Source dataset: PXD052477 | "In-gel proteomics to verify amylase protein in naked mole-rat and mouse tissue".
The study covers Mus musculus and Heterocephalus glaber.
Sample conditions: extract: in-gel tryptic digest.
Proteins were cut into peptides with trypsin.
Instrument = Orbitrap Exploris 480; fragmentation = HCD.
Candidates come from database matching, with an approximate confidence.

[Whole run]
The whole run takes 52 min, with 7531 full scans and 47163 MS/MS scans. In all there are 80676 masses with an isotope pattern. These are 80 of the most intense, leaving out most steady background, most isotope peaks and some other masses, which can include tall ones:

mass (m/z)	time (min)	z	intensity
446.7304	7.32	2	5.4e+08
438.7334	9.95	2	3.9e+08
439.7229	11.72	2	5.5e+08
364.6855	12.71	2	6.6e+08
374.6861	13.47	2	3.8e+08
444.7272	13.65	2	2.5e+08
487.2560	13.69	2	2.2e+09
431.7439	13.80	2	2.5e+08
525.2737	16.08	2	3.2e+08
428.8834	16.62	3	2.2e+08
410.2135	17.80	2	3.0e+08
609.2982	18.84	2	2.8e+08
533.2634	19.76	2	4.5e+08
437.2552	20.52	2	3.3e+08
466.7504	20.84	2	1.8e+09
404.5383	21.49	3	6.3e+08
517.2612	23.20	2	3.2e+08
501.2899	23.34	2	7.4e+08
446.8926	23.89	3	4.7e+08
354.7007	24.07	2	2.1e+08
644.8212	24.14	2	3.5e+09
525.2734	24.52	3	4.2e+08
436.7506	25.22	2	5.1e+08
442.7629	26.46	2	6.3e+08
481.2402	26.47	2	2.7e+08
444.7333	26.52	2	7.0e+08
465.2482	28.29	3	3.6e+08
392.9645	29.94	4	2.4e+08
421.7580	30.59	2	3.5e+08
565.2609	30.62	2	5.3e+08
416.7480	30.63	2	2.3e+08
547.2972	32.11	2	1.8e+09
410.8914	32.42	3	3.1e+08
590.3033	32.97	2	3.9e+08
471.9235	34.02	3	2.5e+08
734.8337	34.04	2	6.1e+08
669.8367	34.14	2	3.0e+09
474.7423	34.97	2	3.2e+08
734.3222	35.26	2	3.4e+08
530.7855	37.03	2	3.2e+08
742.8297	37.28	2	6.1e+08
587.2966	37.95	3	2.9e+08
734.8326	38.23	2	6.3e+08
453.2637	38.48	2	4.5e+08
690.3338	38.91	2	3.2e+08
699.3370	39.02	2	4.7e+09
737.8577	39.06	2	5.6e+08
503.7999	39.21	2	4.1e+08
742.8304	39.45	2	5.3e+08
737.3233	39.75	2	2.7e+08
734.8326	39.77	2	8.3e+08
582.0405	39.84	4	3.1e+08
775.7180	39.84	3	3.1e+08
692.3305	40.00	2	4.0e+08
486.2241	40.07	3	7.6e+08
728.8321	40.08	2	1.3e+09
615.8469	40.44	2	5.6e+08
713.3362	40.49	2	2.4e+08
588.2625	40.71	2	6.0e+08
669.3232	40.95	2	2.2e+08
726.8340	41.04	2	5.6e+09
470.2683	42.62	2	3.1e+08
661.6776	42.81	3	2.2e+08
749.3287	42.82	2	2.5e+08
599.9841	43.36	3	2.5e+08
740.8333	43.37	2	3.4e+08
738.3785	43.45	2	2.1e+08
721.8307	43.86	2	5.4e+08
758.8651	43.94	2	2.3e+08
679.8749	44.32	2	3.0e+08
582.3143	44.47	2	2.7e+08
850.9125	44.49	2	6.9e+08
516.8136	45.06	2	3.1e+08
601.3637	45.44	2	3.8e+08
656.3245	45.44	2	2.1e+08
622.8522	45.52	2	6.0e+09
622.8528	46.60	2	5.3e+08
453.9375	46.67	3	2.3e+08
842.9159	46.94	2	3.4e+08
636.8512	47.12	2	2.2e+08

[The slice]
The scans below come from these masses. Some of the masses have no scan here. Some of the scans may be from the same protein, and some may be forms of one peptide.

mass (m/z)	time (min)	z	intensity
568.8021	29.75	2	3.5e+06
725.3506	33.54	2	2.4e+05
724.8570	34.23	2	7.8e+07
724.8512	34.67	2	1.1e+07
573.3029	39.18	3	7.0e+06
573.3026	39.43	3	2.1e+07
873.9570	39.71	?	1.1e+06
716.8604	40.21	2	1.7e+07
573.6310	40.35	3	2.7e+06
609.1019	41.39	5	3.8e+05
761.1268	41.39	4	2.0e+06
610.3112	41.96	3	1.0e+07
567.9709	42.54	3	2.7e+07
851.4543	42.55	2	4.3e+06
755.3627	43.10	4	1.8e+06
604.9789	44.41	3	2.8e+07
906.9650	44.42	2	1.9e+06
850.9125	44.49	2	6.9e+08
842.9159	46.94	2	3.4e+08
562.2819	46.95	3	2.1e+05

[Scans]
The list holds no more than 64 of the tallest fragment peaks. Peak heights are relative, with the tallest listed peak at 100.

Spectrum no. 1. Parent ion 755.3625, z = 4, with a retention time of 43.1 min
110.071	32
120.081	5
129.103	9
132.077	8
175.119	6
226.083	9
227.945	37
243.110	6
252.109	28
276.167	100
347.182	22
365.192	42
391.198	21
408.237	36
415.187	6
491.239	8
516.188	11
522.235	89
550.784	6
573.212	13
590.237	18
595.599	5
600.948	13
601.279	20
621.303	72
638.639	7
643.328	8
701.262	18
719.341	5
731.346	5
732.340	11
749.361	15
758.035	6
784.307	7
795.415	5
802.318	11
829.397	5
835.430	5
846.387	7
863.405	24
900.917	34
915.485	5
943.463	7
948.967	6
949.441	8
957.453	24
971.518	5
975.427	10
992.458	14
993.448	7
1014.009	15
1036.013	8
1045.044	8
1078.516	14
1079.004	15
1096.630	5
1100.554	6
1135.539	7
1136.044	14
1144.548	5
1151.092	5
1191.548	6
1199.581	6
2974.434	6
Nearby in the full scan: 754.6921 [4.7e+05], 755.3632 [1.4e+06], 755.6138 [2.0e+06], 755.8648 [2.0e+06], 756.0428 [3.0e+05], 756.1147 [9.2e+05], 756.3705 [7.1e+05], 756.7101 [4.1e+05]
Annotation:
* 110.071 = Imm-H
* 175.119 = y(1)
* 243.110 = internal NQ
* 252.109 = b(2)
* 276.167 = y(2)
* 347.182 = b(3)-18
* 365.192 = b(3)
* 391.198 = y(3)
* 516.188 = b(4)
* 522.235 = y(4)
* 573.212 = b(5)
* 600.948 = b(15)^3+
* 601.279 = b(15)^3+ isotope
* 621.303 = y(5)
* 638.639 = b(16)^3+
* 701.262 = b(6)
* 719.341 = b(18)^3+
* 731.346 = y(6)-18
* 732.340 = y(6)-17
* 749.361 = y(6)
* 784.307 = b(7)-18
* 802.318 = b(7)
* 846.387 = y(7)-17
* 863.405 = y(7)
* 900.917 = b(15)^2+
* 915.485 = y(15)^2+
* 957.453 = b(16)^2+
* 971.518 = y(16)-17^2+
* 975.427 = y(8)-17
* 992.458 = y(8)
* 1014.009 = b(17)^2+
* 1036.013 = y(17)-17^2+
* 1078.516 = b(18)^2+
* 1100.554 = y(18)-17^2+
* 1135.539 = b(19)^2+
* 1136.044 = b(19)^2+ isotope
* 1151.092 = y(19)-17^2+
* 1199.581 = b(20)^2+
Call: HNLC(+47.98)GQTEEEKIRVDILENQVMDTR, 0.90
Protein: Glutathione S-transferase (LOC101705794, G5BQX2, Heterocephalus glaber)

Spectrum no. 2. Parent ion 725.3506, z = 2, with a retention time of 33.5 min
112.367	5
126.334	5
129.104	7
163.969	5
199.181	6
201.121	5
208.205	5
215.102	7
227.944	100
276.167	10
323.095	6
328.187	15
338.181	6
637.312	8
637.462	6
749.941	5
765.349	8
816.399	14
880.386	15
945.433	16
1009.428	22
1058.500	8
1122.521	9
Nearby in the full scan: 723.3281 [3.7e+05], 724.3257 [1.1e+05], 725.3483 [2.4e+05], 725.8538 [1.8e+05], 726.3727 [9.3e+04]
Annotation:
* 215.102 = b(2)
* 276.167 = y(2)
* 328.187 = b(3)
* 765.349 = y(6)
* 880.386 = y(7)
* 945.433 = y(8)-64
* 1009.428 = y(8)
* 1122.521 = y(9)
Call: VDILEN(+0.98)QVM(+15.99)DTR, 0.85; or VDILENQ(+0.98)VM(+15.99)DTR, 0.10
The peaks do not settle the modification site.
Protein: Glutathione S-transferase (LOC101705794, G5BQX2, Heterocephalus glaber)

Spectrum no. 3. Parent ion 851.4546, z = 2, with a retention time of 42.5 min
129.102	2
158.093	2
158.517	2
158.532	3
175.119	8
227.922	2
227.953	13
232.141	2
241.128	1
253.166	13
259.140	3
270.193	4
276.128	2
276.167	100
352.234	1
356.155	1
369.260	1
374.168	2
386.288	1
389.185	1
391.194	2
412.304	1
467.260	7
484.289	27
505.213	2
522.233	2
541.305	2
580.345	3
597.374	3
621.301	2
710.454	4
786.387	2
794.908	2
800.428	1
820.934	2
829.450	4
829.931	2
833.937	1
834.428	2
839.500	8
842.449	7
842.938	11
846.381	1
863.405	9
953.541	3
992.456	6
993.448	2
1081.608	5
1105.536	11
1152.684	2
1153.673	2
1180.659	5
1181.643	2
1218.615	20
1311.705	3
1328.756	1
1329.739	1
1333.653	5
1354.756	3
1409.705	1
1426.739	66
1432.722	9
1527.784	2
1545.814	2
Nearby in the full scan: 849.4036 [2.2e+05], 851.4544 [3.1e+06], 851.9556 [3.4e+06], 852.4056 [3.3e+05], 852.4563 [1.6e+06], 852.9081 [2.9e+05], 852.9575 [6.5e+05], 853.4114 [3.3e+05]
Relative to scan 1, the neutral mass is about 1316.53 Da lighter. Shared peaks include that scan's y(1), y(2), y(3), y(4), y(5), y(7) and y(8). Shifted by that mass, divided by the ion's charge: that scan's b(20)^2+ to 541.305 (b(9)^2+ here).
Annotation:
* 158.093 = y(1)-17
* 175.119 = y(1)
* 253.166 = b(2)-17
* 259.140 = y(2)-17
* 270.193 = b(2)
* 276.167 = y(2)
* 352.234 = b(3)-17
* 369.260 = b(3)
* 374.168 = y(3)-17
* 391.194 = y(3)
* 467.260 = b(4)-17
* 484.289 = b(4)
* 505.213 = y(4)-17
* 522.233 = y(4)
* 541.305 = b(9)^2+
* 580.345 = b(5)-17
* 597.374 = b(5)
* 621.301 = y(5)
* 710.454 = b(6)
* 786.387 = y(13)-17^2+
* 794.908 = y(13)^2+
* 839.500 = b(7)
* 842.449 = parent-18^2+
* 842.938 = parent-17^2+
* 846.381 = y(7)-17
* 863.405 = y(7)
* 953.541 = b(8)
* 992.456 = y(8)
* 1081.608 = b(9)
* 1105.536 = y(9)
* 1180.659 = b(10)
* 1218.615 = y(10)
* 1311.705 = b(11)
* 1333.653 = y(11)
* 1409.705 = b(12)-17
* 1426.739 = b(12)
* 1432.722 = y(12)
* 1527.784 = b(13)
Call: IRVDILENQVMDTR, 0.99
Protein: Glutathione S-transferase (LOC101705794, G5BQX2, Heterocephalus glaber)

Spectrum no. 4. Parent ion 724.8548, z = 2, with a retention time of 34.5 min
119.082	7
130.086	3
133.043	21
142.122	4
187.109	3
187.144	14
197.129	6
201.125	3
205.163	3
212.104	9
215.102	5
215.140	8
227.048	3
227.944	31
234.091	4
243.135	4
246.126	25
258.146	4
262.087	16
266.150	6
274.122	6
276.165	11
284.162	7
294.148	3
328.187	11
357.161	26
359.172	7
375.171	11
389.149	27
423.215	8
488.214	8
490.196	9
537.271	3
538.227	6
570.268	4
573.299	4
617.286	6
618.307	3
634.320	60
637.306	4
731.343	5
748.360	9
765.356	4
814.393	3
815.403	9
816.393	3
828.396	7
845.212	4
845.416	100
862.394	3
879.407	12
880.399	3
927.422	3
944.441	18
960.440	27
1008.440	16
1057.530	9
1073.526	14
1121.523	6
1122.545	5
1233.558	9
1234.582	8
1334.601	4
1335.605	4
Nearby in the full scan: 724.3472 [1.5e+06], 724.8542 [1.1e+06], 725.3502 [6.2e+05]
Relative to scan 2, the neutral mass is about 0.99 Da lighter. The peaks in common include that scan's b(2), b(3), y(2) and y(6). Shifted by that mass: scan 2's y(7) to 879.407, y(8) to 1008.440, y(9) to 1121.523.
Annotation:
* 187.109 = a(2)
* 215.102 = b(2)
* 276.165 = y(2)
* 328.187 = b(3)
* 538.227 = y(4)
* 573.299 = y(5)-64
* 637.306 = y(5)
* 765.356 = y(6)
* 815.403 = y(7)-64
* 879.407 = y(7)
* 944.441 = y(8)-64
* 1008.440 = y(8)
* 1057.530 = y(9)-64
* 1121.523 = y(9)
Call: VDILENQVM(+15.99)DTR, 0.90
Protein: Glutathione S-transferase (LOC101705794, G5BQX2, Heterocephalus glaber)
Looks chimeric with: ITC(+57.02)LDPNPNFEK/2 at m/z 724.35, with b(2) 215.140, b(3) 375.171, y(5) 634.320, y(6) 748.360, y(7) 845.416, y(8) 960.440, y(9) 1073.526, y(10) 1233.558, y(11) 1334.601

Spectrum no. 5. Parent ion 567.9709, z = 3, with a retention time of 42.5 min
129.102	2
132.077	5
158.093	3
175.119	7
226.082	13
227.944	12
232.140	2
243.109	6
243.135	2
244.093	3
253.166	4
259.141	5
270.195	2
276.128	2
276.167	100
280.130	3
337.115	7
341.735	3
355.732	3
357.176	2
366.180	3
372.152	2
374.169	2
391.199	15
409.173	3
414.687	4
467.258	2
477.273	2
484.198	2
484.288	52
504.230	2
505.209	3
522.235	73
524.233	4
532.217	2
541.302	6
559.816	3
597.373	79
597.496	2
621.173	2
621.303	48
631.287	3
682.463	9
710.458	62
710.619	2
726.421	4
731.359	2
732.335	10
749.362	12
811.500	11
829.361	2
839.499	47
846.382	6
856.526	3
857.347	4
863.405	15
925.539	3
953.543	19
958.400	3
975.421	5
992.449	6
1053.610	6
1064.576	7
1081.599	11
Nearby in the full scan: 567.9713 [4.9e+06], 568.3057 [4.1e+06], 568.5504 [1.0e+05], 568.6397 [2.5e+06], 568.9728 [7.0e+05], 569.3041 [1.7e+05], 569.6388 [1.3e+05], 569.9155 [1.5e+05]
The same neutral mass as scan 3, at another charge and at about the same time. The peaks in common include that scan's b(9), b(9)^2+, y(1), y(2), y(4), y(5), y(7) and y(8).
Annotation:
* 158.093 = y(1)-17
* 175.119 = y(1)
* 226.082 = internal EN-18
* 243.109 = internal NQ
* 243.135 = internal LE
* 244.093 = internal EN
* 253.166 = b(2)-17
* 259.141 = y(2)-17
* 270.195 = b(2)
* 276.167 = y(2)
* 355.732 = b(6)^2+
* 357.176 = internal LEN
* 366.180 = y(6)-18^2+
* 372.152 = internal ENQ
* 374.169 = y(3)-17
* 467.258 = b(4)-17
* 477.273 = b(8)^2+
* 484.288 = b(4)
* 505.209 = y(4)-17
* 522.235 = y(4)
* 541.302 = b(9)^2+
* 597.373 = b(5)
* 621.303 = y(5)
* 682.463 = a(6)
* 710.458 = b(6)
* 732.335 = y(6)-17
* 749.362 = y(6)
* 811.500 = a(7)
* 839.499 = b(7)
* 846.382 = y(7)-17
* 863.405 = y(7)
* 953.543 = b(8)
* 975.421 = y(8)-17
* 992.449 = y(8)
* 1053.610 = a(9)
* 1064.576 = b(9)-17
* 1081.599 = b(9)
Call: IRVDILENQVMDTR, 0.99
Protein: Glutathione S-transferase (LOC101705794, G5BQX2, Heterocephalus glaber)

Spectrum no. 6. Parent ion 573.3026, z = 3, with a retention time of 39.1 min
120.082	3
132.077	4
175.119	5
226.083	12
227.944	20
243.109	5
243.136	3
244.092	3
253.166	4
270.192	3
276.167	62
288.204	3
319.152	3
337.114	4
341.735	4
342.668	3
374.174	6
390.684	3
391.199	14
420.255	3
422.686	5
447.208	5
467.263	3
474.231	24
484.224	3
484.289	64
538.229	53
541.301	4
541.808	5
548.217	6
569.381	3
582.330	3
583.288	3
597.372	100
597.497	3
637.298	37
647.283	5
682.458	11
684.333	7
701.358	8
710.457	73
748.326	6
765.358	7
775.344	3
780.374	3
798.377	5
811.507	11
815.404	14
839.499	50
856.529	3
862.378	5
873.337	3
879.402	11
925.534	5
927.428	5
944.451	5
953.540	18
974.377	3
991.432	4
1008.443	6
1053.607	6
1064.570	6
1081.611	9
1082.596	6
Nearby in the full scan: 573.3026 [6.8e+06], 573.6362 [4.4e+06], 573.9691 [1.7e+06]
Compared with scan 3, this peptide measures about 15.99 Da heavier. Recurring here: that scan's b(5), b(6), b(7), b(8), b(9), b(9)^2+, y(1) and y(2). Moved by the same mass: that scan's y(4) to 538.229, y(5) to 637.298, y(7) to 879.402, y(8) to 1008.443.
Annotation:
* 175.119 = y(1)
* 226.083 = internal EN-18
* 243.109 = internal NQ
* 243.136 = internal LE
* 244.092 = internal EN
* 253.166 = b(2)-17
* 270.192 = b(2)
* 276.167 = y(2)
* 319.152 = y(5)^2+
* 420.255 = b(7)^2+
* 467.263 = b(4)-17
* 474.231 = y(4)-64
* 484.289 = b(4)
* 538.229 = y(4)
* 541.301 = b(9)^2+
* 541.808 = b(9)^2+ isotope
* 569.381 = a(5)
* 582.330 = b(10)-17^2+
* 597.372 = b(5)
* 637.298 = y(5)
* 682.458 = a(6)
* 701.358 = y(6)-64
* 710.457 = b(6)
* 748.326 = y(6)-17
* 765.358 = y(6)
* 811.507 = a(7)
* 815.404 = y(7)-64
* 839.499 = b(7)
* 862.378 = y(7)-17
* 879.402 = y(7)
* 953.540 = b(8)
* 1008.443 = y(8)
* 1053.607 = a(9)
* 1064.570 = b(9)-17
* 1081.611 = b(9)
Call: IRVDILENQVM(+15.99)DTR, 0.99
Protein: Glutathione S-transferase (LOC101705794, G5BQX2, Heterocephalus glaber)

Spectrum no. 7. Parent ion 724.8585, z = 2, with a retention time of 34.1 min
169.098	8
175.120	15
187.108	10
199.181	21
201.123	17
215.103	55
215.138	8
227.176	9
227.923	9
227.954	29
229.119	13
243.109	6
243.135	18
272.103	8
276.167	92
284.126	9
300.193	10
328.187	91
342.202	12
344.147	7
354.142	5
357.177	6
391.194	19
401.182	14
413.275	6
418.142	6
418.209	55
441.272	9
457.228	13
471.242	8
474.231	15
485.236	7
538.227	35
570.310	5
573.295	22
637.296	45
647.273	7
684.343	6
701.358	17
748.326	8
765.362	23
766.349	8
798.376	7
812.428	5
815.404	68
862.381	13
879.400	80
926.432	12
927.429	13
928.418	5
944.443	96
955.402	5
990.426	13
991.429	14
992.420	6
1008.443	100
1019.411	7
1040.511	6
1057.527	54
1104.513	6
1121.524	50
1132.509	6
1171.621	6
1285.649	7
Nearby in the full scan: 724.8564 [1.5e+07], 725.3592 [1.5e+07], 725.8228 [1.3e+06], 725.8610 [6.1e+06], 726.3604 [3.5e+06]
Same precursor as scan 4 and at about the same time. Recurring here: scan 4's b(3), y(2), y(4), y(5), y(6), y(7), y(8) and y(9).
Annotation:
* 175.120 = y(1)
* 187.108 = a(2)
* 199.181 = internal IL-28
* 201.123 = internal DI-28
* 215.103 = b(2)
* 215.138 = internal LE-28
* 227.176 = internal IL
* 229.119 = internal DI
* 243.109 = internal NQ
* 243.135 = internal LE
* 276.167 = y(2)
* 300.193 = a(3)
* 328.187 = b(3)
* 342.202 = internal DIL
* 357.177 = internal LEN
* 391.194 = y(3)
* 413.275 = a(4)
* 441.272 = b(4)
* 471.242 = internal DILE
* 474.231 = y(4)-64
* 485.236 = internal LENQ
* 538.227 = y(4)
* 570.310 = b(5)
* 637.296 = y(5)
* 701.358 = y(6)-64
* 748.326 = y(6)-17
* 765.362 = y(6)
* 815.404 = y(7)-64
* 862.381 = y(7)-17
* 879.400 = y(7)
* 944.443 = y(8)-64
* 990.426 = y(8)-18
* 991.429 = y(8)-18 isotope
* 1008.443 = y(8)
* 1040.511 = b(9)-18
* 1057.527 = y(9)-64
* 1104.513 = y(9)-17
* 1121.524 = y(9)
Call: VDILENQVM(+15.99)DTR, 0.99
Protein: Glutathione S-transferase (LOC101705794, G5BQX2, Heterocephalus glaber)

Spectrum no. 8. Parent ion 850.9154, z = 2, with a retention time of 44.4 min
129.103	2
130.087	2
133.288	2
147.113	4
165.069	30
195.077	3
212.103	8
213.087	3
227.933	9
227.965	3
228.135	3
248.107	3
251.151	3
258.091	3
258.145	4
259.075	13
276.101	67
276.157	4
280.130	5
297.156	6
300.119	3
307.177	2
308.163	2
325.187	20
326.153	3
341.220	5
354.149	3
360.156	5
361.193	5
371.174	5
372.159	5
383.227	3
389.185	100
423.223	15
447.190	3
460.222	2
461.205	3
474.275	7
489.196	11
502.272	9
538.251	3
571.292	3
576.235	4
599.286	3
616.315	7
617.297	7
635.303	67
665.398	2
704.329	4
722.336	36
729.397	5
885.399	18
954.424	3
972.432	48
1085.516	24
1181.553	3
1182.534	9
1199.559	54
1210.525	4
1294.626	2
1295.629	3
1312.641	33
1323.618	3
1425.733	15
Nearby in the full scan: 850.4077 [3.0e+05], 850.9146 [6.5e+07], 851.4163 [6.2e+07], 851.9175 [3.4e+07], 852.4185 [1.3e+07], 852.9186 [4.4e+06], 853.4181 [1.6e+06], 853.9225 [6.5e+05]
Annotation:
* 129.103 = y(1)-18
* 130.087 = y(1)-17
* 147.113 = y(1)
* 212.103 = b(2)-64
* 213.087 = internal PD
* 228.135 = internal IN
* 248.107 = a(2)
* 258.091 = b(2)-18
* 258.145 = y(2)-18
* 259.075 = b(2)-17
* 276.101 = b(2)
* 276.157 = y(2)
* 300.119 = internal SPD
* 325.187 = b(3)-64
* 341.220 = internal LIN
* 360.156 = internal PDF
* 361.193 = a(3)
* 371.174 = b(3)-18
* 372.159 = b(3)-17
* 389.185 = b(3)
* 423.223 = y(3)
* 447.190 = internal SPDF
* 474.275 = a(4)
* 489.196 = internal PDFE
* 502.272 = b(4)
* 538.251 = y(4)
* 599.286 = b(5)-17
* 616.315 = b(5)
* 617.297 = y(5)-18
* 635.303 = y(5)
* 665.398 = b(6)-64
* 704.329 = y(6)-18
* 722.336 = y(6)
* 729.397 = b(6)
* 885.399 = y(7)
* 954.424 = y(8)-18
* 972.432 = y(8)
* 1085.516 = y(9)
* 1181.553 = y(10)-18
* 1182.534 = y(10)-17
* 1199.559 = y(10)
* 1294.626 = y(11)-18
* 1295.629 = y(11)-18 isotope
* 1312.641 = y(11)
* 1425.733 = y(12)
Call: M(+15.99)QLINLSYSPDFEK, 0.99
Protein: Glutathione S-transferase (LOC101705794, G5BQX2, Heterocephalus glaber)

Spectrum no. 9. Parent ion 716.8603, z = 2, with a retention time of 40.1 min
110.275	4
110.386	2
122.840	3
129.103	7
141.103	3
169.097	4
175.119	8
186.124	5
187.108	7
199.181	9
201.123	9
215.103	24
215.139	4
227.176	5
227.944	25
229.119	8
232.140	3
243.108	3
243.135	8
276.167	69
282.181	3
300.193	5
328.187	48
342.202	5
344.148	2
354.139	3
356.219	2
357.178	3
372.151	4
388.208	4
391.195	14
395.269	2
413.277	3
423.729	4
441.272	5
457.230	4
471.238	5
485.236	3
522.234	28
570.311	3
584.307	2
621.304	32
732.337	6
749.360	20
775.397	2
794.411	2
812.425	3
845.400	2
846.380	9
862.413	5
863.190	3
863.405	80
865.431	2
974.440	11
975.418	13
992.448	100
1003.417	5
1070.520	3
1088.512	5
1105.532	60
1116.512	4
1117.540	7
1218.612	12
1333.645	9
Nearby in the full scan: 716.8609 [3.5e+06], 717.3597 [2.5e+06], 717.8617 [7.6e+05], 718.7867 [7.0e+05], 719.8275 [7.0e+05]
Against scan 4, the neutral mass is about 15.99 Da lighter. Recurring here: scan 4's b(2), b(3) and y(2). Moved by the same mass: scan 4's y(4) to 522.234, y(5) to 621.304, y(6) to 749.360, y(7) to 863.405, y(8) to 992.448.
Annotation:
* 175.119 = y(1)
* 187.108 = a(2)
* 199.181 = internal IL-28
* 201.123 = internal DI-28
* 215.103 = b(2)
* 215.139 = internal LE-28
* 227.176 = internal IL
* 229.119 = internal DI
* 243.108 = internal NQ
* 243.135 = internal LE
* 276.167 = y(2)
* 300.193 = a(3)
* 328.187 = b(3)
* 342.202 = internal DIL
* 354.139 = internal ENQ-18
* 356.219 = internal ILE
* 357.178 = internal LEN
* 372.151 = internal ENQ
* 391.195 = y(3)
* 413.277 = a(4)
* 441.272 = b(4)
* 485.236 = internal LENQ
* 522.234 = y(4)
* 570.311 = b(5)
* 621.304 = y(5)
* 732.337 = y(6)-17
* 749.360 = y(6)
* 794.411 = b(7)-18
* 845.400 = y(7)-18
* 846.380 = y(7)-17
* 863.405 = y(7)
* 974.440 = y(8)-18
* 975.418 = y(8)-17
* 992.448 = y(8)
* 1088.512 = y(9)-17
* 1105.532 = y(9)
* 1218.612 = y(10)
* 1333.645 = y(11)
Call: VDILENQVMDTR, 0.99
Protein: Glutathione S-transferase (LOC101705794, G5BQX2, Heterocephalus glaber)

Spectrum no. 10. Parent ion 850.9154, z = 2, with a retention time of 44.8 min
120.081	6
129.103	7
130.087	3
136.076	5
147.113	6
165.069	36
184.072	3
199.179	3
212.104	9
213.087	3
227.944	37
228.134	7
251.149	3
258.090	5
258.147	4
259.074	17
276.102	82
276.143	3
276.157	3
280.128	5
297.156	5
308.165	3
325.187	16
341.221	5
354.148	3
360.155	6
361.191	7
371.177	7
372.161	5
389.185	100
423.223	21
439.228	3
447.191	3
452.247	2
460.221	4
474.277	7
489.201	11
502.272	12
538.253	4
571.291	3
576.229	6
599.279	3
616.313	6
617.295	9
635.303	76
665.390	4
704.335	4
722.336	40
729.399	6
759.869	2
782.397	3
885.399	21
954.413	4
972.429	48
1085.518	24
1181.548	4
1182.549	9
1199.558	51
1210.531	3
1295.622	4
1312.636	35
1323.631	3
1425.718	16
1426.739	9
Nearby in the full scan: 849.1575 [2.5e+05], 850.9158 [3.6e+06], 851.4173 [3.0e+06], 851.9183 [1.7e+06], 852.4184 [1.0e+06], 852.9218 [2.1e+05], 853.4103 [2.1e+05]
The same precursor as scan 8 and at about the same time. Shared peaks include scan 8's y(5), y(6), y(7), y(8), y(9), y(10), y(11) and y(12).
Annotation:
* 120.081 = Imm-F
* 129.103 = y(1)-18
* 130.087 = y(1)-17
* 136.076 = Imm-Y
* 147.113 = y(1)
* 212.104 = b(2)-64
* 213.087 = internal PD
* 228.134 = internal IN
* 258.090 = b(2)-18
* 258.147 = y(2)-18
* 259.074 = b(2)-17
* 276.102 = b(2)
* 276.157 = y(2)
* 325.187 = b(3)-64
* 341.221 = internal LIN
* 360.155 = internal PDF
* 361.191 = a(3)
* 371.177 = b(3)-18
* 372.161 = b(3)-17
* 389.185 = b(3)
* 423.223 = y(3)
* 447.191 = internal SPDF
* 474.277 = a(4)
* 489.201 = internal PDFE
* 502.272 = b(4)
* 538.253 = y(4)
* 599.279 = b(5)-17
* 616.313 = b(5)
* 617.295 = y(5)-18
* 635.303 = y(5)
* 704.335 = y(6)-18
* 722.336 = y(6)
* 729.399 = b(6)
* 885.399 = y(7)
* 954.413 = y(8)-18
* 972.429 = y(8)
* 1085.518 = y(9)
* 1181.548 = y(10)-18
* 1182.549 = y(10)-17
* 1199.558 = y(10)
* 1295.622 = y(11)-17
* 1312.636 = y(11)
* 1425.718 = y(12)
Call: M(+15.99)QLINLSYSPDFEK, 0.99
Protein: Glutathione S-transferase (LOC101705794, G5BQX2, Heterocephalus glaber)

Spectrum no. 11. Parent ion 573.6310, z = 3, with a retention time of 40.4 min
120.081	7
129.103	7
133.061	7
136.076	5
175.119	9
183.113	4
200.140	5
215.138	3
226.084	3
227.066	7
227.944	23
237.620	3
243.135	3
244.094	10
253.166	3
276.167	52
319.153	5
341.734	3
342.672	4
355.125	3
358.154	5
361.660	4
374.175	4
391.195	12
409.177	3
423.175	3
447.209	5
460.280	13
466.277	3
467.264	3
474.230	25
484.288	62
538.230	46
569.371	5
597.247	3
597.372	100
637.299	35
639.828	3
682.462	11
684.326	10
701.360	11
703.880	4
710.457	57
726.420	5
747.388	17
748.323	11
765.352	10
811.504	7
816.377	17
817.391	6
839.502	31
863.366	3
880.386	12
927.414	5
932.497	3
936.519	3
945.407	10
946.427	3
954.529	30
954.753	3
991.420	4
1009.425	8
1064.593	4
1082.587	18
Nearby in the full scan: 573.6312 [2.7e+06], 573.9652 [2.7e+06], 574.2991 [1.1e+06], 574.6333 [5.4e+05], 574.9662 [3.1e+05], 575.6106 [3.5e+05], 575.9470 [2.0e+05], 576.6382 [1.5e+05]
Against scan 6, this peptide measures about 0.99 Da heavier. Shared peaks include scan 6's b(6), b(7), y(1), y(2), y(4), y(5), y(5)^2+ and y(6). Moved by the same mass: scan 6's b(8) to 954.529, b(9) to 1082.587, y(7) to 880.386, y(8) to 1009.425.
Annotation:
* 175.119 = y(1)
* 215.138 = internal LE-28
* 243.135 = internal LE
* 244.094 = internal N(+0.98)Q
* 253.166 = b(2)-17
* 276.167 = y(2)
* 319.153 = y(5)^2+
* 374.175 = y(6)-18^2+
* 391.195 = y(3)
* 466.277 = b(4)-18
* 467.264 = b(4)-17
* 474.230 = y(4)-64
* 484.288 = b(4)
* 538.230 = y(4)
* 597.372 = b(5)
* 637.299 = y(5)
* 682.462 = a(6)
* 701.360 = y(6)-64
* 710.457 = b(6)
* 748.323 = y(6)-17
* 765.352 = y(6)
* 811.504 = a(7)
* 839.502 = b(7)
* 863.366 = y(7)-17
* 880.386 = y(7)
* 936.519 = b(8)-18
* 954.529 = b(8)
* 991.420 = y(8)-18
* 1009.425 = y(8)
* 1082.587 = b(9)
Call: IRVDILEN(+0.98)QVM(+15.99)DTR, 0.99
Protein: Glutathione S-transferase (LOC101705794, G5BQX2, Heterocephalus glaber)

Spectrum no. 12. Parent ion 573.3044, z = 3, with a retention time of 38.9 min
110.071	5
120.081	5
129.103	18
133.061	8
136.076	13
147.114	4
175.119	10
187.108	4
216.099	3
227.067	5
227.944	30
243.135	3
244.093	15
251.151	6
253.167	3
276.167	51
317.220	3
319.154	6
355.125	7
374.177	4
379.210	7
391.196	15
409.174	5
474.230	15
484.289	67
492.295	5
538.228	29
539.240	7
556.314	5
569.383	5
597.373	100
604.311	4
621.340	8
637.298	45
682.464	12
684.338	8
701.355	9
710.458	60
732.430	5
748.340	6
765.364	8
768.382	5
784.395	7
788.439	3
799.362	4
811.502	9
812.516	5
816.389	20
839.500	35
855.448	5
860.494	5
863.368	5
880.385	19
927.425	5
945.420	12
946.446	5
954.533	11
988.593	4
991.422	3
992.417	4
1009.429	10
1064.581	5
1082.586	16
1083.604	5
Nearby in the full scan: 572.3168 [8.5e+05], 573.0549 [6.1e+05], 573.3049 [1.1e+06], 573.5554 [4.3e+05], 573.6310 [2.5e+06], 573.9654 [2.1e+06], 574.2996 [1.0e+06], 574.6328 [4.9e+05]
The same precursor as scan 6 and at about the same time. The peaks in common include that scan's b(6), b(7), y(1), y(2), y(4), y(5), y(5)^2+ and y(6).
Annotation:
* 175.119 = y(1)
* 216.099 = internal EN-28
* 243.135 = internal LE
* 244.093 = internal EN
* 253.167 = b(2)-17
* 276.167 = y(2)
* 319.154 = y(5)^2+
* 374.177 = y(6)-18^2+
* 391.196 = y(3)
* 474.230 = y(4)-64
* 484.289 = b(4)
* 538.228 = y(4)
* 597.373 = b(5)
* 637.298 = y(5)
* 682.464 = a(6)
* 701.355 = y(6)-64
* 710.458 = b(6)
* 765.364 = y(6)
* 811.502 = a(7)
* 839.500 = b(7)
* 991.422 = y(8)-17
* 992.417 = y(8)-17 isotope
* 1064.581 = b(9)-17
Call: IRVDILENQVM(+15.99)DTR, 0.99
Protein: Glutathione S-transferase (LOC101705794, G5BQX2, Heterocephalus glaber)

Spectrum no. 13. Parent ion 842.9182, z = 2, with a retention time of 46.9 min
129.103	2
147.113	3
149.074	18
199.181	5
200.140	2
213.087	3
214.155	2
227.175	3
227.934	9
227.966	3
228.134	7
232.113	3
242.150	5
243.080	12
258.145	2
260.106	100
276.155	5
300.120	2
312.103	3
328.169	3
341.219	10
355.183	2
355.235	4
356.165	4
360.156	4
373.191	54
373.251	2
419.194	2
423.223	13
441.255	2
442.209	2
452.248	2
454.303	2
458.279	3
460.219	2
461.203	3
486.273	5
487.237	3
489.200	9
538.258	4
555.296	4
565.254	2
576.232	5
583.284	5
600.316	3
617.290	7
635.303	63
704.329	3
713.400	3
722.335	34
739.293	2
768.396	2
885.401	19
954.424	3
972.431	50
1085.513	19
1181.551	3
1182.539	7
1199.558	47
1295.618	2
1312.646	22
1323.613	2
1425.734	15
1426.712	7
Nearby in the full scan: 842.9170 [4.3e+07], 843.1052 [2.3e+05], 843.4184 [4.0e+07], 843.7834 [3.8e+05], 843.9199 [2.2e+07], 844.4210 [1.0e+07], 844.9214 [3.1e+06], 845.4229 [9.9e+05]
Compared with scan 8, the neutral mass is about 15.99 Da lighter. Shared peaks include scan 8's y(5), y(6), y(7), y(8), y(9), y(10), y(11) and y(12). Shifted by that mass: that scan's b(2) to 260.106, b(3) to 373.191, b(4) to 486.273, b(5) to 600.316, b(6) to 713.400.
Annotation:
* 129.103 = y(1)-18
* 147.113 = y(1)
* 199.181 = internal LI-28
* 200.140 = internal IN-28
* 213.087 = internal PD
* 214.155 = internal QL-28
* 227.175 = internal LI
* 228.134 = internal IN
* 232.113 = a(2)
* 242.150 = internal QL
* 243.080 = b(2)-17
* 258.145 = y(2)-18
* 260.106 = b(2)
* 276.155 = y(2)
* 300.120 = internal SPD
* 341.219 = internal LIN
* 355.183 = b(3)-18
* 355.235 = internal QLI
* 356.165 = b(3)-17
* 360.156 = internal PDF
* 373.191 = b(3)
* 423.223 = y(3)
* 454.303 = internal LINL
* 458.279 = a(4)
* 486.273 = b(4)
* 489.200 = internal PDFE
* 600.316 = b(5)
* 617.290 = y(5)-18
* 635.303 = y(5)
* 704.329 = y(6)-18
* 713.400 = b(6)
* 722.335 = y(6)
* 768.396 = y(13)-18^2+
* 885.401 = y(7)
* 954.424 = y(8)-18
* 972.431 = y(8)
* 1085.513 = y(9)
* 1181.551 = y(10)-18
* 1182.539 = y(10)-17
* 1199.558 = y(10)
* 1295.618 = y(11)-17
* 1312.646 = y(11)
* 1425.734 = y(12)
Call: MQLINLSYSPDFEK, 0.99
Protein: Glutathione S-transferase (LOC101705794, G5BQX2, Heterocephalus glaber)

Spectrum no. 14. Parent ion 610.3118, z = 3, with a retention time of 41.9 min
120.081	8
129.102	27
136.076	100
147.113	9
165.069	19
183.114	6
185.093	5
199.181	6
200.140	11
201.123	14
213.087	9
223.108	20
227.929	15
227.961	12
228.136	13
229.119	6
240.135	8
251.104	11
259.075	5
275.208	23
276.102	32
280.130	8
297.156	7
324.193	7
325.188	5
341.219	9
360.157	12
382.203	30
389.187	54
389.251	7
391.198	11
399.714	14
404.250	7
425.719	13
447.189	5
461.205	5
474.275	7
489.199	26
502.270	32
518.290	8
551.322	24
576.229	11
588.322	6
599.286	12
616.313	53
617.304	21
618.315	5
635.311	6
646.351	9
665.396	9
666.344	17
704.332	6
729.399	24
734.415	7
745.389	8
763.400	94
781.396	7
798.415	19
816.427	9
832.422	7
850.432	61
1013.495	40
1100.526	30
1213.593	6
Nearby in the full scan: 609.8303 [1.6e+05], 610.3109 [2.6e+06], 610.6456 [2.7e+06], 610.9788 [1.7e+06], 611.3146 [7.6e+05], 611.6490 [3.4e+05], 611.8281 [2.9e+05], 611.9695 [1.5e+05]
Against scan 8, the neutral mass is about 128.10 Da heavier. Recurring here: that scan's b(2), b(3), b(4), b(5), b(6) and y(1). Shifted by that mass: scan 8's y(2) to 404.250 (y(3) here), y(3) to 551.322 (y(4) here), y(4) to 666.344 (y(5) here), y(5) to 763.400 (y(6) here), y(6) to 850.432 (y(7) here).
Annotation:
* 120.081 = Imm-F
* 129.102 = y(1)-18
* 136.076 = Imm-Y
* 147.113 = y(1)
* 183.114 = internal LS-18
* 185.093 = internal SP
* 200.140 = internal IN-28
* 201.123 = internal LS
* 213.087 = internal PD
* 223.108 = internal SY-28
* 228.136 = internal IN
* 251.104 = internal SY
* 259.075 = b(2)-17
* 275.208 = y(2)
* 276.102 = b(2)
* 325.188 = b(3)-64
* 341.219 = internal LIN
* 360.157 = internal PDF
* 382.203 = y(6)^2+
* 389.187 = b(3)
* 404.250 = y(3)
* 425.719 = y(7)^2+
* 447.189 = internal SPDF
* 474.275 = a(4)
* 489.199 = internal PDFE
* 502.270 = b(4)
* 551.322 = y(4)
* 588.322 = a(5)
* 599.286 = b(5)-17
* 616.313 = b(5)
* 665.396 = b(6)-64
* 666.344 = y(5)
* 729.399 = b(6)
* 745.389 = y(6)-18
* 763.400 = y(6)
* 798.415 = b(7)-18
* 816.427 = b(7)
* 832.422 = y(7)-18
* 850.432 = y(7)
* 1013.495 = y(8)
* 1100.526 = y(9)
Call: M(+15.99)QLINLSYSPDFEKK, 0.99
Protein: Glutathione S-transferase (LOC101705794, G5BQX2, Heterocephalus glaber)

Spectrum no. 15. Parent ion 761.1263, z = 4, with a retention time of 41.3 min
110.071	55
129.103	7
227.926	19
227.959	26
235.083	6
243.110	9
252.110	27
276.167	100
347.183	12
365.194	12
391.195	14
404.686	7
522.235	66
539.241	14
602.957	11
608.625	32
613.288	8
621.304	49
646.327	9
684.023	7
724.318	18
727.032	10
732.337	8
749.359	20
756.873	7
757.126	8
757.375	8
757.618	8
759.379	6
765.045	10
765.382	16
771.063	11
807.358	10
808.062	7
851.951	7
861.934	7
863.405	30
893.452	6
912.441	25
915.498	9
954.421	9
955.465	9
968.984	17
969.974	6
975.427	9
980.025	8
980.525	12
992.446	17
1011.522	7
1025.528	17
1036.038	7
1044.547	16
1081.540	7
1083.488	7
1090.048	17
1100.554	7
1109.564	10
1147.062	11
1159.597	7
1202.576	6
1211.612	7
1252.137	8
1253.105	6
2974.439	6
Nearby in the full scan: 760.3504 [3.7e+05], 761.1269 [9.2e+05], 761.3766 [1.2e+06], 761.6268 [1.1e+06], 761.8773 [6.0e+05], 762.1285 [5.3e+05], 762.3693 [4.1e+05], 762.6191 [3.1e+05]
Compared with scan 1, the neutral mass is about 23.06 Da heavier. Recurring here: scan 1's y(2), y(3), y(4), y(5), y(6), y(7), y(8) and y(15)^2+. Shifted by that mass, divided by the ion's charge: that scan's b(4) to 539.241, b(6) to 724.318, b(15)^2+ to 912.441, b(15)^3+ to 608.625, b(16)^2+ to 968.984.
Annotation:
* 110.071 = Imm-H
* 235.083 = b(2)-17
* 243.110 = internal NQ
* 252.110 = b(2)
* 276.167 = y(2)
* 347.183 = b(3)-18
* 365.194 = b(3)
* 391.195 = y(3)
* 522.235 = y(4)
* 539.241 = b(4)
* 608.625 = b(15)^3+
* 621.304 = y(5)
* 646.327 = b(16)^3+
* 684.023 = b(17)^3+
* 724.318 = b(6)
* 727.032 = b(18)^3+
* 732.337 = y(6)-17
* 749.359 = y(6)
* 756.873 = parent-17^4+
* 757.126 = parent-17^4+ isotope
* 757.375 = parent-17^4+ 2nd isotope
* 765.045 = b(19)^3+
* 765.382 = b(19)^3+ isotope
* 807.358 = b(7)-18
* 863.405 = y(7)
* 912.441 = b(15)^2+
* 915.498 = y(15)^2+
* 954.421 = b(8)
* 968.984 = b(16)^2+
* 975.427 = y(8)-17
* 980.025 = y(16)^2+
* 980.525 = y(16)^2+ isotope
* 992.446 = y(8)
* 1025.528 = b(17)^2+
* 1036.038 = y(17)-17^2+
* 1044.547 = y(17)^2+
* 1081.540 = b(18)-17^2+
* 1090.048 = b(18)^2+
* 1100.554 = y(18)-17^2+
* 1147.062 = b(19)^2+
* 1159.597 = y(19)^2+
* 1202.576 = b(20)-17^2+
* 1252.137 = y(21)^2+
Call: HNLC(+71.04)GQTEEEKIRVDILENQVMDTR, 0.90
Protein: Glutathione S-transferase (LOC101705794, G5BQX2, Heterocephalus glaber)

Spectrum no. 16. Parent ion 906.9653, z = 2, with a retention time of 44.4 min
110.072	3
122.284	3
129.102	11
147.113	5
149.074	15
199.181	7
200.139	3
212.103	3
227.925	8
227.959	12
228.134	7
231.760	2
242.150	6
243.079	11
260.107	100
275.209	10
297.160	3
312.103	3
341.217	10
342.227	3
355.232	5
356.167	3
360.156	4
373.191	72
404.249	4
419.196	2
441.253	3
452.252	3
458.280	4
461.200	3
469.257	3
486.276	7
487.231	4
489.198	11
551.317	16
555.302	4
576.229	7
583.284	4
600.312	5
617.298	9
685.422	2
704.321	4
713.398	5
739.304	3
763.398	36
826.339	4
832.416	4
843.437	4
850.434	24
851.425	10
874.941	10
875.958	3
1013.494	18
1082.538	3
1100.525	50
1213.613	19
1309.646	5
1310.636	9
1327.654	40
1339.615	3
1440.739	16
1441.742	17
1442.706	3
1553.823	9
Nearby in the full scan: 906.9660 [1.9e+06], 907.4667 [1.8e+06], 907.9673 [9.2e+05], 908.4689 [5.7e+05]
Compared with scan 14, this peptide measures about 16.00 Da lighter. The peaks in common include scan 14's y(1), y(2), y(3), y(4), y(6), y(7), y(8) and y(9). Moved by the same mass: scan 14's b(2) to 260.107, b(3) to 373.191, b(4) to 486.276, b(5) to 600.312, b(6) to 713.398.
Annotation:
* 129.102 = y(1)-18
* 147.113 = y(1)
* 200.139 = internal IN-28
* 228.134 = internal IN
* 242.150 = internal QL
* 243.079 = b(2)-17
* 260.107 = b(2)
* 275.209 = y(2)
* 341.217 = internal LIN
* 355.232 = internal QLI
* 356.167 = b(3)-17
* 360.156 = internal PDF
* 373.191 = b(3)
* 404.249 = y(3)
* 458.280 = a(4)
* 486.276 = b(4)
* 489.198 = internal PDFE
* 551.317 = y(4)
* 583.284 = b(5)-17
* 600.312 = b(5)
* 617.298 = internal PDFEK
* 713.398 = b(6)
* 763.398 = y(6)
* 832.416 = y(7)-18
* 850.434 = y(7)
* 1013.494 = y(8)
* 1100.525 = y(9)
* 1213.613 = y(10)
* 1309.646 = y(11)-18
* 1310.636 = y(11)-17
* 1327.654 = y(11)
* 1440.739 = y(12)
* 1441.742 = y(12) isotope
* 1553.823 = y(13)
Call: MQLINLSYSPDFEKK, 0.99
Protein: Glutathione S-transferase (LOC101705794, G5BQX2, Heterocephalus glaber)

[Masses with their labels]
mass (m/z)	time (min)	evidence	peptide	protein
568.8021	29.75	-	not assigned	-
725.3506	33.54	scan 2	VDILEN(+0.98)QVM(+15.99)DTR (site uncertain)	Glutathione S-transferase (G5BQX2)
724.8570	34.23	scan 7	VDILENQVM(+15.99)DTR	Glutathione S-transferase (G5BQX2)
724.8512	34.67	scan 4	VDILENQVM(+15.99)DTR	Glutathione S-transferase (G5BQX2)
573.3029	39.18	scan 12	IRVDILENQVM(+15.99)DTR	Glutathione S-transferase (G5BQX2)
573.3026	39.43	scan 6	IRVDILENQVM(+15.99)DTR	Glutathione S-transferase (G5BQX2)
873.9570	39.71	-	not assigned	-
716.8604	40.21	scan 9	VDILENQVMDTR	Glutathione S-transferase (G5BQX2)
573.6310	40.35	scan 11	IRVDILEN(+0.98)QVM(+15.99)DTR	Glutathione S-transferase (G5BQX2)
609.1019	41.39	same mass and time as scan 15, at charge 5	HNLC(+71.04)GQTEEEKIRVDILENQVMDTR	Glutathione S-transferase (G5BQX2)
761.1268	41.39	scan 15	HNLC(+71.04)GQTEEEKIRVDILENQVMDTR	Glutathione S-transferase (G5BQX2)
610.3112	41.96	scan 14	M(+15.99)QLINLSYSPDFEKK	Glutathione S-transferase (G5BQX2)
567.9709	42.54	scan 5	IRVDILENQVMDTR	Glutathione S-transferase (G5BQX2)
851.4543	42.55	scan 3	IRVDILENQVMDTR	Glutathione S-transferase (G5BQX2)
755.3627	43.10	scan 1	HNLC(+47.98)GQTEEEKIRVDILENQVMDTR	Glutathione S-transferase (G5BQX2)
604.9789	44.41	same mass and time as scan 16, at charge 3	MQLINLSYSPDFEKK	Glutathione S-transferase (G5BQX2)
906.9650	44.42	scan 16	MQLINLSYSPDFEKK	Glutathione S-transferase (G5BQX2)
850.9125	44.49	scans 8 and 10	M(+15.99)QLINLSYSPDFEK	Glutathione S-transferase (G5BQX2)
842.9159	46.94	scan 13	MQLINLSYSPDFEK	Glutathione S-transferase (G5BQX2)
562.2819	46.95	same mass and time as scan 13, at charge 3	MQLINLSYSPDFEK	Glutathione S-transferase (G5BQX2)

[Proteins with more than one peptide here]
- Scans 1, 2, 3, 4, 5, 6, 7, 8, 9, 10, 11, 12, 13, 14, 15 and 16: 5 peptides of Glutathione S-transferase (LOC101705794, G5BQX2, Heterocephalus glaber). These scans cover residues 84-123 of its 218 residues.